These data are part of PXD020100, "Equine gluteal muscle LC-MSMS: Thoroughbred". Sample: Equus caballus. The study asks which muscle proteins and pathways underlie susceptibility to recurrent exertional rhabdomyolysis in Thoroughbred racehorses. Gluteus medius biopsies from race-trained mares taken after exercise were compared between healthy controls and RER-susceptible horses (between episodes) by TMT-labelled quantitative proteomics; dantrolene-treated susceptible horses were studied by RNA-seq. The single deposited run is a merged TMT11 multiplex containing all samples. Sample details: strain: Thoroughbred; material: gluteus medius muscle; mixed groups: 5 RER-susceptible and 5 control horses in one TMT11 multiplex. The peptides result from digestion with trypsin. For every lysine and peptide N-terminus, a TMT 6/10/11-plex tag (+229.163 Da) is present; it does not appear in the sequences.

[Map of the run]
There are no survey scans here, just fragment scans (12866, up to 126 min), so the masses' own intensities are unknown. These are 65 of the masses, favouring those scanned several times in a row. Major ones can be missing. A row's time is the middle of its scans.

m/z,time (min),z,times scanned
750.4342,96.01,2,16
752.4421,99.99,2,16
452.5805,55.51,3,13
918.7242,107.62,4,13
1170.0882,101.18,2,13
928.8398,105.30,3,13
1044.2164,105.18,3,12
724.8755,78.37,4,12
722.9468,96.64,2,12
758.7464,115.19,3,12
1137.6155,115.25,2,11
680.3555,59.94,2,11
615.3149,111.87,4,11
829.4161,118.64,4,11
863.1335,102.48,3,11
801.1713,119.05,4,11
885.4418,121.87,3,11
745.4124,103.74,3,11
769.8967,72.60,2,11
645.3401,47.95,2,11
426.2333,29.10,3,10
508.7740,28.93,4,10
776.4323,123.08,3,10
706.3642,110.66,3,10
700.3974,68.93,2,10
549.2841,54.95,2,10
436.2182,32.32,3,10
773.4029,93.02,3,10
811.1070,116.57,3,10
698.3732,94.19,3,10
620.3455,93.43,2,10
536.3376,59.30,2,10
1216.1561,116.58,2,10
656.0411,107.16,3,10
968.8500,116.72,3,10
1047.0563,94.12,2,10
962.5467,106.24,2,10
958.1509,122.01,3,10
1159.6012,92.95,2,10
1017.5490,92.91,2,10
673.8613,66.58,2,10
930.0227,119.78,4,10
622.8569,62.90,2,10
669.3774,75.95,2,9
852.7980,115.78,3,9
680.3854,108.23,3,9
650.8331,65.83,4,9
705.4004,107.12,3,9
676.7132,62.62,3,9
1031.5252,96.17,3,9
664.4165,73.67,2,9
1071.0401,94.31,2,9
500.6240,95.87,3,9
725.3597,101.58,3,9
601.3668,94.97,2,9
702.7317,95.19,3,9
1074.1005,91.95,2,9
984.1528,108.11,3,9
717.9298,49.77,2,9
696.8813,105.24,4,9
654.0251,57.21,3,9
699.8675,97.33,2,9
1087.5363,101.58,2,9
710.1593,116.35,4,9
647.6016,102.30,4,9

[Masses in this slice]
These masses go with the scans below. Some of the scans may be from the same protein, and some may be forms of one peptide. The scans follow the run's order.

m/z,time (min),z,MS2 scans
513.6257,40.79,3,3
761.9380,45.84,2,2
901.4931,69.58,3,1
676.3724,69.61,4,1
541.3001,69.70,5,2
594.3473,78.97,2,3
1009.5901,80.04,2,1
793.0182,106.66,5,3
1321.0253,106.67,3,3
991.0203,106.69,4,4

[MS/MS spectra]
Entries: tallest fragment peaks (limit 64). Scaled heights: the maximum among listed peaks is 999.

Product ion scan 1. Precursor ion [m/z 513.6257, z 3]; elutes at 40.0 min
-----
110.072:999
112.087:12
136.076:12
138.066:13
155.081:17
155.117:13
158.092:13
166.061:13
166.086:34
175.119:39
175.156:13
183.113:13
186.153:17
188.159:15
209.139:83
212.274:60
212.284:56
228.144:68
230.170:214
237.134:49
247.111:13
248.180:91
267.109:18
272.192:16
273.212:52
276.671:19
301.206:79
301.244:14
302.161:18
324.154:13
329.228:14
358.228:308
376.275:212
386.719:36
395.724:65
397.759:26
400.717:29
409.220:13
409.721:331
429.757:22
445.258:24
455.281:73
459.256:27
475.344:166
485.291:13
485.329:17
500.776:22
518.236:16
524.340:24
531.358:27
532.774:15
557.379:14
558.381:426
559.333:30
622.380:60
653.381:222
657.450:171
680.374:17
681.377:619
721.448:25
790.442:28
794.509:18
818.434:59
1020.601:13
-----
Leading candidate: AGPPEHVM(ox)VK
Est. probability: 0.99
Not ruled out: none
Labelled peaks:
  110.072 immonium H
  155.081 internal-GP
  209.139 internal-HV-CO
  230.170 whole tag
  237.134 internal-HV
  247.111 internal-VM(ox)
  267.109 internal-EH
  273.212 a1
  301.206 b1
  324.154 internal-PPE
  358.228 b2
  376.275 y1
  397.759 y5-CH4SO^2
  400.717 b6-H2O^2
  409.721 b6^2
  429.757 y5^2
  455.281 b3
  459.256 b7^2
  475.344 y2
  532.774 b8^2
  558.381 y3-CH4SO
  622.380 y3
  653.381 a5
  657.450 y4-CH4SO
  681.377 b5
  721.448 y4
  790.442 a6
  794.509 y5-CH4SO
  818.434 b6
  1020.601 y7-CH4SO

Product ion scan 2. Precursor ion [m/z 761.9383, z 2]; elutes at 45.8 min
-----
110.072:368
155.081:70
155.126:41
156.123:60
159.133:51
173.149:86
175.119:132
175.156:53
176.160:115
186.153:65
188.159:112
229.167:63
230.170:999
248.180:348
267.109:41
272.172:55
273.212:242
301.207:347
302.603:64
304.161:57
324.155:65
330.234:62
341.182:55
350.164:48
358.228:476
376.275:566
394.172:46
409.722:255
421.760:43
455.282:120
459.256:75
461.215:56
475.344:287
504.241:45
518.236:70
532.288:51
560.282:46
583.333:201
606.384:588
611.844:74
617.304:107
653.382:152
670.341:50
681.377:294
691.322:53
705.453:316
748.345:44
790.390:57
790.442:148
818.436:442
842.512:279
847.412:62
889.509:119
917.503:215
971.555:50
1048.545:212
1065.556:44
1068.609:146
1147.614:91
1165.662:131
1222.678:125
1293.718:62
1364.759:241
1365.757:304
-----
Compared with scan 1, the neutral mass is about 15.99 Da lighter. Shared peaks include that scan's b2, b3, b5, b6, b6^2, b7^2, y1 and y2. Moved by the same mass, divided by the ion's charge: scan 1's y3 to 606.384, y4 to 705.453, y5^2 to 421.760.
Leading candidate: AGPPEHVMVK
Est. probability: 0.99
Not ruled out: none
Labelled peaks:
  110.072 immonium H
  155.081 internal-GP
  230.170 whole tag
  267.109 internal-EH
  273.212 a1
  301.207 b1
  324.155 internal-PPE
  330.234 a2
  358.228 b2
  376.275 y1
  409.722 b6^2
  421.760 y5^2
  455.282 b3
  459.256 b7^2
  461.215 internal-PPEH
  475.344 y2
  560.282 internal-PPEHV
  583.333 y8^2
  606.384 y3
  611.844 y9^2
  653.382 a5
  681.377 b5
  691.322 internal-PPEHVM
  705.453 y4
  790.442 a6
  818.436 b6
  842.512 y5
  889.509 a7
  917.503 b7
  971.555 y6
  1048.545 b8
  1068.609 y7
  1147.614 b9
  1165.662 y8
  1222.678 y9

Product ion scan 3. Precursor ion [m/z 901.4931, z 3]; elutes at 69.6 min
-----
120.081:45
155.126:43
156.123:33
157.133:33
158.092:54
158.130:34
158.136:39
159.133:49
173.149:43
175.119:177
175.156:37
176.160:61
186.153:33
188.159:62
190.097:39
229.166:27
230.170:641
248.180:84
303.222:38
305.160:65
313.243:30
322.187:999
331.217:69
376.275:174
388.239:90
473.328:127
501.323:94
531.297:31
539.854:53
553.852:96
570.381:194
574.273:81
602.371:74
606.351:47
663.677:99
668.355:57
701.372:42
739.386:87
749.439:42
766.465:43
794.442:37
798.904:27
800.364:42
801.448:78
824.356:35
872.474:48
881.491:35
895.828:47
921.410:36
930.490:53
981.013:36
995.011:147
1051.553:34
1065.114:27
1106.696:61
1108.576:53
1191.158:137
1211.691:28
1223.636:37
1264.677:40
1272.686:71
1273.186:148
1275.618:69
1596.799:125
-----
Leading candidate: TGITFKPFEYKEHDFR
Est. probability: 0.99
Not ruled out: none
Labelled peaks:
  120.081 immonium F
  158.092 y1-NH3
  175.119 y1
  230.170 whole tag
  303.222 a1
  305.160 y2-NH3
  322.187 y2
  331.217 b1
  388.239 b2
  473.328 a3
  501.323 b3
  553.852 b6^2
  574.273 y4
  602.371 b4
  749.439 b5
  798.904 y10^2
  895.828 parent-NH3^3
  1065.114 b12^2
  1106.696 b6
  1191.158 b14^2
  1223.636 y7
  1596.799 y10

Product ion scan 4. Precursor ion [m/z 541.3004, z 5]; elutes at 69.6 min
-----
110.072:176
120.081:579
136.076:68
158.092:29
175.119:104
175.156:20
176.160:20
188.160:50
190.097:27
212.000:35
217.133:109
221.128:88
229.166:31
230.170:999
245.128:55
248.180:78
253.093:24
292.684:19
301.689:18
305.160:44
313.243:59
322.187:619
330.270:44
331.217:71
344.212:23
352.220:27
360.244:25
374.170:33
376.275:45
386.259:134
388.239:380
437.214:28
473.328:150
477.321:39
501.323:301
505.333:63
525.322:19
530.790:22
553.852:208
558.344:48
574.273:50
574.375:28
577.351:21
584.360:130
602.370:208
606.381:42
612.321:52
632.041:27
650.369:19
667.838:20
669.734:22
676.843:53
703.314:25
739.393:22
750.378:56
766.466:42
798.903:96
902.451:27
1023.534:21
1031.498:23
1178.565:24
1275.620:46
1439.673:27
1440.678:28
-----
Same neutral mass as scan 3, in a different charge state and at about the same time. The peaks in common include scan 3's b2, b3, b4, b6^2, y1, y2, y4 and y10^2.
Leading candidate: TGITFKPFEYKEHDFR
Est. probability: 0.99
Not ruled out: none
Labelled peaks:
  110.072 immonium H
  120.081 immonium F
  136.076 immonium Y
  158.092 y1-NH3
  175.119 y1
  217.133 internal-PF-CO
  230.170 whole tag
  245.128 internal-PF
  253.093 internal-HD
  305.160 y2-NH3
  322.187 y2
  331.217 b1
  360.244 a2
  374.170 internal-PFE
  388.239 b2
  437.214 y3
  473.328 a3
  501.323 b3
  505.333 internal-FK
  530.790 y6^2
  553.852 b6^2
  574.273 y4
  574.375 a4
  584.360 b4-H2O
  602.370 b4
  606.381 internal-TFK
  612.321 y7^2
  650.369 internal-EYK
  667.838 y8-H2O^2
  676.843 y8^2
  703.314 y5
  739.393 internal-KEHD
  750.378 y9^2
  798.903 y10^2
  1023.534 internal-PFEYKE

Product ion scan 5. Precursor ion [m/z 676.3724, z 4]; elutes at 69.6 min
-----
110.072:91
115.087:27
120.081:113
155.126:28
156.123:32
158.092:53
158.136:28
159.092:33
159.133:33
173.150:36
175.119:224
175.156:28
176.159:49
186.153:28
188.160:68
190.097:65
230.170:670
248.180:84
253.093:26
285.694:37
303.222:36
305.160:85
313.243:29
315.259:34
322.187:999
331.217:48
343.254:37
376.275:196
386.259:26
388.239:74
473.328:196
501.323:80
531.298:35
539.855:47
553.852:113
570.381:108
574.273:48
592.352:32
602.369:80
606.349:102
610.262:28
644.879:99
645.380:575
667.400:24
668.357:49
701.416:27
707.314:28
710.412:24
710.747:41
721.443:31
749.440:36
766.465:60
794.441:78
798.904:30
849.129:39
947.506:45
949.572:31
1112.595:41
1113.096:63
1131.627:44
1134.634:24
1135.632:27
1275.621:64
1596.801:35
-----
The same neutral mass as scan 3, in a different charge state and at about the same time. Shared peaks include scan 3's b4, b5, b6^2, y1, y2, y4, y10 and y10^2.
Leading candidate: TGITFKPFEYKEHDFR
Est. probability: 0.99
Not ruled out: none
Labelled peaks:
  110.072 immonium H
  120.081 immonium F
  158.092 y1-NH3
  175.119 y1
  230.170 whole tag
  253.093 internal-HD
  303.222 a1
  305.160 y2-NH3
  322.187 y2
  331.217 b1
  388.239 b2
  473.328 a3
  501.323 b3
  553.852 b6^2
  574.273 y4
  602.369 b4
  667.400 b11^3
  710.412 b12^3
  710.747 b12^3 M+1
  721.443 a5
  749.440 b5
  794.441 b14^3
  798.904 y10^2
  1596.801 y10

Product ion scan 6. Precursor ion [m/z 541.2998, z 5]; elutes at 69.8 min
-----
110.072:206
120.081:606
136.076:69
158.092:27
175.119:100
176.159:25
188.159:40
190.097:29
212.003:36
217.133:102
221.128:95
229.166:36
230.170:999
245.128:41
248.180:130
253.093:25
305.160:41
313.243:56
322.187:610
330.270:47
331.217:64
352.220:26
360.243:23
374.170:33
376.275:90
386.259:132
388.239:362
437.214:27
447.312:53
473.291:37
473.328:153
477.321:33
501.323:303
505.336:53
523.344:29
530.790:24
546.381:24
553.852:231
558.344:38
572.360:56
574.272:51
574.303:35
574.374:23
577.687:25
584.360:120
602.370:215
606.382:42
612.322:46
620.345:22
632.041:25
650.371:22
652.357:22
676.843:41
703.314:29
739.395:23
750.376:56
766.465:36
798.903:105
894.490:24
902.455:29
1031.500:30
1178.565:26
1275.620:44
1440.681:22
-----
Same neutral mass as scan 5, at another charge and at about the same time. Shared peaks include scan 5's b2, b3, b4, b6^2, y1, y2, y4 and y10^2.
Leading candidate: TGITFKPFEYKEHDFR
Est. probability: 0.99
Not ruled out: none
Labelled peaks:
  110.072 immonium H
  120.081 immonium F
  136.076 immonium Y
  158.092 y1-NH3
  175.119 y1
  217.133 internal-PF-CO
  230.170 whole tag
  245.128 internal-PF
  253.093 internal-HD
  305.160 y2-NH3
  322.187 y2
  331.217 b1
  360.243 a2
  374.170 internal-PFE
  388.239 b2
  437.214 y3
  473.328 a3
  501.323 b3
  505.336 internal-FK
  530.790 y6^2
  553.852 b6^2
  574.272 y4
  574.374 a4
  584.360 b4-H2O
  602.370 b4
  606.382 internal-TFK
  612.322 y7^2
  650.371 internal-EYK
  676.843 y8^2
  703.314 y5
  739.395 internal-KEHD
  750.376 y9^2
  798.903 y10^2
  894.490 internal-PFEYK

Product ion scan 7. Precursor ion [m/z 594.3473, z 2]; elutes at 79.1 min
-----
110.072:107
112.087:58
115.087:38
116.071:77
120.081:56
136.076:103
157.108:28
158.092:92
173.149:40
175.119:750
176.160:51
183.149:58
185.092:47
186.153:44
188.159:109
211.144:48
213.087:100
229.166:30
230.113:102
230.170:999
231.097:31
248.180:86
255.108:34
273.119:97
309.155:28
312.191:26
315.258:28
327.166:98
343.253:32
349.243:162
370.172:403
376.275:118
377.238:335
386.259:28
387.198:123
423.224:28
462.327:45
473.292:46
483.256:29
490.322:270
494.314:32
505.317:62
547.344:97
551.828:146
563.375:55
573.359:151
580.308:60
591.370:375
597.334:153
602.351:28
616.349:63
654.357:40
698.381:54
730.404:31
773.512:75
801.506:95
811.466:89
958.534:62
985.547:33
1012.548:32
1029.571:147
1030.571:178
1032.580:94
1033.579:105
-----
Leading candidate: FLTPLPDR
Est. probability: 0.99
Not ruled out: none
Labelled peaks:
  112.087 immonium R-NH3
  120.081 immonium F
  157.108 y1-H2O
  158.092 y1-NH3
  175.119 y1
  183.149 internal-PL-CO
  185.092 internal-PD-CO
  211.144 internal-PL
  213.087 internal-PD
  230.170 whole tag
  273.119 y2-NH3
  312.191 internal-LTP
  349.243 a1
  370.172 y3-NH3
  377.238 b1
  387.198 y3
  423.224 internal-PLPD
  462.327 a2
  483.256 y4-NH3
  490.322 b2
  563.375 a3
  573.359 b3-H2O
  580.308 y5-NH3
  591.370 b3
  597.334 y5
  698.381 y6
  773.512 a5
  801.506 b5
  811.466 y7

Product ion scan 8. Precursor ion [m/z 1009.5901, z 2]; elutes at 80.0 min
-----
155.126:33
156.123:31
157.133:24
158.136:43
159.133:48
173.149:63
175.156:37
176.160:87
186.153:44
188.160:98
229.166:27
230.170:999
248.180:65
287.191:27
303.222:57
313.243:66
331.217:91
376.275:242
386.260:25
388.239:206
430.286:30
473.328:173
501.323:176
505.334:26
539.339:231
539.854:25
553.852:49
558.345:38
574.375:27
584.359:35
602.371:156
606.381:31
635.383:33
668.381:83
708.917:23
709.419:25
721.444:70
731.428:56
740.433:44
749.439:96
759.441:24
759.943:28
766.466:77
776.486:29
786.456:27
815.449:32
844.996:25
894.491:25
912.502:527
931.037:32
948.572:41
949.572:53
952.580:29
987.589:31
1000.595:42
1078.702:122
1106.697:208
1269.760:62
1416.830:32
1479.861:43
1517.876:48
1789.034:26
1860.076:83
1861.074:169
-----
Against scan 3, this peptide measures about 684.29 Da lighter. Recurring here: scan 3's b1, b2, b3, b4, b5, b6 and b6^2. Moved by the same mass: scan 3's y7 to 539.339 (y2 here), y10 to 912.502 (y5 here).
Leading candidate: TGITFKPFEYK
Est. probability: 0.99
Not ruled out: none
Labelled peaks:
  230.170 whole tag
  303.222 a1
  331.217 b1
  376.275 y1
  388.239 b2
  473.328 a3
  501.323 b3
  505.334 internal-FK
  539.339 y2
  553.852 b6^2
  574.375 a4
  584.359 b4-H2O
  602.371 b4
  606.381 internal-TFK
  635.383 y6^2
  668.381 y3
  708.917 y7^2
  709.419 y7^2 M+1
  721.444 a5
  731.428 b5-H2O
  740.433 b9^2
  749.439 b5
  759.441 y8^2
  759.943 y8^2 M+1
  815.449 y4
  894.491 y5-H2O
  912.502 y5
  1000.595 parent-H2O^2
  1078.702 a6
  1106.697 b6
  1269.760 y6
  1416.830 y7
  1479.861 b9
  1517.876 y8

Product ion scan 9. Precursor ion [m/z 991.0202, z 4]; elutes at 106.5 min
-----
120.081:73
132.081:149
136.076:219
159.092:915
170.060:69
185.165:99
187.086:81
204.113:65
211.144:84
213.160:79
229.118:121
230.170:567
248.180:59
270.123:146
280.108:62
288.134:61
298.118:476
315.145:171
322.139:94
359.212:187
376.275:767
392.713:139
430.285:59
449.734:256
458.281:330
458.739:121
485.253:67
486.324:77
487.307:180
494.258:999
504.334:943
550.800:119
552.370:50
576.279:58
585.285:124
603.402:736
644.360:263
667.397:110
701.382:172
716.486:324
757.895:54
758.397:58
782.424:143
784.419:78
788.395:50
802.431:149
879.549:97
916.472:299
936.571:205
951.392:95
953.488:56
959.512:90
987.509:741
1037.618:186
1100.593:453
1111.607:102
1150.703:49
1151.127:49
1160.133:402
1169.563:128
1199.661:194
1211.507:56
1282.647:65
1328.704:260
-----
Leading candidate: EVWGTNALVEWQPPKDDGNSEITGYLVQK
Est. probability: 0.99
Not ruled out: none
Labelled peaks:
  136.076 immonium Y
  159.092 immonium W
  185.165 internal-LV-CO
  213.160 internal-LV
  229.118 internal-VE
  230.170 whole tag
  315.145 internal-WQ
  322.139 internal-TGY
  359.212 b1
  376.275 y1
  430.285 a2
  458.281 b2
  486.324 y2-H2O
  487.307 y2-NH3
  504.334 y2
  552.370 internal-PPK
  603.402 y3
  644.360 b3
  667.397 internal-PPKD
  701.382 b4
  716.486 y4
  782.424 internal-PPKDD
  784.419 b5-H2O
  802.431 b5
  879.549 y5
  916.472 b6
  936.571 y6
  959.512 a7
  987.509 b7
  1037.618 y7
  1100.593 b8
  1111.607 y16^2
  1150.703 y8
  1151.127 y17-H2O^2
  1160.133 y17^2
  1199.661 b9
  1328.704 b10

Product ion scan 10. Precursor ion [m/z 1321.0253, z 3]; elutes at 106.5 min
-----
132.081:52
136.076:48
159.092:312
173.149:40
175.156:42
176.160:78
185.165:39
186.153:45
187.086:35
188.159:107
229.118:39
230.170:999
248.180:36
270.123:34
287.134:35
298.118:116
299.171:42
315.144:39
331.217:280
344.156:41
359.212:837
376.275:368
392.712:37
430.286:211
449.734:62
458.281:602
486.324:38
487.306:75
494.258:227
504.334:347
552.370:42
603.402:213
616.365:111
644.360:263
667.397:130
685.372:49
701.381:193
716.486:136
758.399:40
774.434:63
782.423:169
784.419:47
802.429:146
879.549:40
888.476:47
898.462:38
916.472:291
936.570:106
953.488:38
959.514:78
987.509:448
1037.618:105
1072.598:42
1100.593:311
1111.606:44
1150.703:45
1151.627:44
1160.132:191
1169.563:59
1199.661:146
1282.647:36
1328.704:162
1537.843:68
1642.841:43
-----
The same neutral mass as scan 9, at another charge and at about the same time. Recurring here: that scan's y3, y4, y5, y6, y7, y8, y16^2 and y17^2.
Leading candidate: EVWGTNALVEWQPPKDDGNSEITGYLVQK
Est. probability: 0.99
Not ruled out: none
Labelled peaks:
  136.076 immonium Y
  159.092 immonium W
  229.118 internal-VE
  230.170 whole tag
  287.134 internal-TNA
  299.171 internal-NAL
  315.144 internal-WQ
  331.217 a1
  344.156 internal-GTNA
  359.212 b1
  376.275 y1
  430.286 a2
  458.281 b2
  486.324 y2-H2O
  487.306 y2-NH3
  504.334 y2
  552.370 internal-PPK
  603.402 y3
  616.365 a3
  644.360 b3
  667.397 internal-PPKD
  685.372 internal-PKDD
  701.381 b4
  716.486 y4
  774.434 a5
  782.423 internal-PPKDD
  784.419 b5-H2O
  802.429 b5
  879.549 y5
  888.476 a6
  898.462 b6-H2O
  916.472 b6
  936.570 y6
  959.514 a7
  987.509 b7
  1037.618 y7
  1072.598 a8
  1100.593 b8
  1111.606 y16^2
  1150.703 y8
  1151.627 y17-NH3^2
  1160.132 y17^2
  1199.661 b9
  1328.704 b10
  1537.843 y12
  1642.841 b12

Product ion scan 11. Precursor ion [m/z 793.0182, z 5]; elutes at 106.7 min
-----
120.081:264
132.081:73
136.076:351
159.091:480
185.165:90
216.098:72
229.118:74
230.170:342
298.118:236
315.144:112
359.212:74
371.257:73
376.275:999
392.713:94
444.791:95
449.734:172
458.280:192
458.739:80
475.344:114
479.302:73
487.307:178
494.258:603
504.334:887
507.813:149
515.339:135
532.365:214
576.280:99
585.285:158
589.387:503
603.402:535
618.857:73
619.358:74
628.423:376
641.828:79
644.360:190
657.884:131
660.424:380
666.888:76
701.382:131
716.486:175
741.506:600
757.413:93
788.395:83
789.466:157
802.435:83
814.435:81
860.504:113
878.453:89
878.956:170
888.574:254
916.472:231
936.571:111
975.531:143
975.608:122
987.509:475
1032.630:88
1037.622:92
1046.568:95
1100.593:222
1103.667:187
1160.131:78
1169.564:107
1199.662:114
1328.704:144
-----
Same neutral mass as scan 10, at another charge and at about the same time. Shared peaks include scan 10's b10, y1, y2, y3, y4, y6, y7 and y17^2.
Leading candidate: EVWGTNALVEWQPPKDDGNSEITGYLVQK
Est. probability: 0.99
Not ruled out: none
Labelled peaks:
  136.076 immonium Y
  159.091 immonium W
  216.098 internal-TN
  229.118 internal-VE
  230.170 whole tag
  315.144 internal-WQ
  359.212 b1
  376.275 y1
  458.280 b2
  487.307 y2-NH3
  504.334 y2
  603.402 y3
  644.360 b3
  701.382 b4
  716.486 y4
  802.435 b5
  916.472 b6
  936.571 y6
  987.509 b7
  1037.622 y7
  1100.593 b8
  1160.131 y17^2
  1199.662 b9
  1328.704 b10
Probable second peptide in the scan: TLALLFSGAQTADAEAGGVK, charge 3, m/z 793.44; its peaks: y2 475.344, b3 515.339, y3 532.365, y4 589.387, b4 628.423, y5 660.424, b5 741.506, y6 789.466, y7 860.504, b6 888.574, y8 975.531, b7 975.608, b8 1032.630, y9 1046.568, b9 1103.667

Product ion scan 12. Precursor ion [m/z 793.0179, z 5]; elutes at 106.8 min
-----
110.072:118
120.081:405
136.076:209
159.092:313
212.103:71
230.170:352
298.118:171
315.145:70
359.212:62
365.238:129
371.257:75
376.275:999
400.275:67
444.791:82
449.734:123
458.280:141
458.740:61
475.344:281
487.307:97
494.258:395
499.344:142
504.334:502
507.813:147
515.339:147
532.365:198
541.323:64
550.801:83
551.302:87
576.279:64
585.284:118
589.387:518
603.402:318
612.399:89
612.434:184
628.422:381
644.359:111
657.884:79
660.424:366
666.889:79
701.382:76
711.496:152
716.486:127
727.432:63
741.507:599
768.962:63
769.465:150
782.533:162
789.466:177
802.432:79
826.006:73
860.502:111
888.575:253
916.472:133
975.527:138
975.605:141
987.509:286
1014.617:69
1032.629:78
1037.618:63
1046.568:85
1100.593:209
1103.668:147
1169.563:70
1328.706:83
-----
Same neutral mass as scan 10, at another charge and at about the same time. Recurring here: scan 10's b7, b8, b10, y1, y2, y3, y4 and y7.
Leading candidate: EVWGTNALVEWQPPKDDGNSEITGYLVQK
Est. probability: 0.99
Not ruled out: none
Labelled peaks:
  136.076 immonium Y
  159.092 immonium W
  230.170 whole tag
  359.212 b1
  376.275 y1
  458.280 b2
  487.307 y2-NH3
  504.334 y2
  603.402 y3
  644.359 b3
  701.382 b4
  716.486 y4
  802.432 b5
  916.472 b6
  987.509 b7
  1037.618 y7
  1100.593 b8
  1328.706 b10
Probable second peptide in the scan: TLALLFSGAQTADAEAGGVK, charge 3, m/z 793.44; its peaks: y2 475.344, b3 515.339, y3 532.365, y4 589.387, b4 628.422, y5 660.424, b5 741.507, y6 789.466, y7 860.502, b6 888.575, y8 975.527, b7 975.605, b8 1032.629, y9 1046.568, b9 1103.668

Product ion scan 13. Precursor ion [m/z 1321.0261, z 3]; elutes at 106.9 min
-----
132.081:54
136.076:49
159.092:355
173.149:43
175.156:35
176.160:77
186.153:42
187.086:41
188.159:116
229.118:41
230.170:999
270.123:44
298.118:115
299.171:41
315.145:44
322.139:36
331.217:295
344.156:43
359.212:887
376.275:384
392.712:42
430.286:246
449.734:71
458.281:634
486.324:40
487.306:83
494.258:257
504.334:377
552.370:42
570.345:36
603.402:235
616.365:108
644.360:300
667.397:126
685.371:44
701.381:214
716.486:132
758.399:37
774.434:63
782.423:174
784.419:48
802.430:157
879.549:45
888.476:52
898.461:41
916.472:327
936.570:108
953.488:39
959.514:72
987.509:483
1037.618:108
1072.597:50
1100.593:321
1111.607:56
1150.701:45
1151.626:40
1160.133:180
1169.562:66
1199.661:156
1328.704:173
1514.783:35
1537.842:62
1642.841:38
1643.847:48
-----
The same neutral mass as scan 11, in a different charge state and at about the same time. Shared peaks include that scan's b10, y1, y2, y3, y4, y6, y7 and y17^2.
Leading candidate: EVWGTNALVEWQPPKDDGNSEITGYLVQK
Est. probability: 0.99
Not ruled out: none
Labelled peaks:
  136.076 immonium Y
  159.092 immonium W
  229.118 internal-VE
  230.170 whole tag
  299.171 internal-NAL
  315.145 internal-WQ
  322.139 internal-TGY
  331.217 a1
  344.156 internal-GTNA
  359.212 b1
  376.275 y1
  430.286 a2
  458.281 b2
  486.324 y2-H2O
  487.306 y2-NH3
  504.334 y2
  552.370 internal-PPK
  570.345 internal-PKD
  603.402 y3
  616.365 a3
  644.360 b3
  667.397 internal-PPKD
  685.371 internal-PKDD
  701.381 b4
  716.486 y4
  774.434 a5
  782.423 internal-PPKDD
  784.419 b5-H2O
  802.430 b5
  879.549 y5
  888.476 a6
  898.461 b6-H2O
  916.472 b6
  936.570 y6
  959.514 a7
  987.509 b7
  1037.618 y7
  1072.597 a8
  1100.593 b8
  1111.607 y16^2
  1150.701 y8
  1151.626 y17-NH3^2
  1160.133 y17^2
  1199.661 b9
  1328.704 b10
  1514.783 b11
  1537.842 y12
  1642.841 b12
  1643.847 b12 M+1

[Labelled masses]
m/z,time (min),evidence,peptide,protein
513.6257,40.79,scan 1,AGPPEHVM(ox)VK,MYBPC2
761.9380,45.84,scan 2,AGPPEHVMVK,MYBPC2
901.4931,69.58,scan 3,TGITFKPFEYKEHDFR,MYBPC2
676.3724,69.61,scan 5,TGITFKPFEYKEHDFR,MYBPC2
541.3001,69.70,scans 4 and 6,TGITFKPFEYKEHDFR,MYBPC2
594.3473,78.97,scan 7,FLTPLPDR,MYBPC2
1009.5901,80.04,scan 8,TGITFKPFEYK,MYBPC2
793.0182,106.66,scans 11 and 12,EVWGTNALVEWQPPKDDGNSEITGYLVQK,MYBPC2
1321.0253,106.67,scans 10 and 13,EVWGTNALVEWQPPKDDGNSEITGYLVQK,MYBPC2
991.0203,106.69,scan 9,EVWGTNALVEWQPPKDDGNSEITGYLVQK,MYBPC2

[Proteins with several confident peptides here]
- Scans 1, 2, 3, 4, 5, 6, 7, 8, 9, 10, 11, 12 and 13: 5 peptides of Myosin-binding protein C, fast-type (MYBPC2, A0A9L0SFH1). These scans cover residues 975-1013, 1072-1087 and 1092-1099 of its 1183 residues.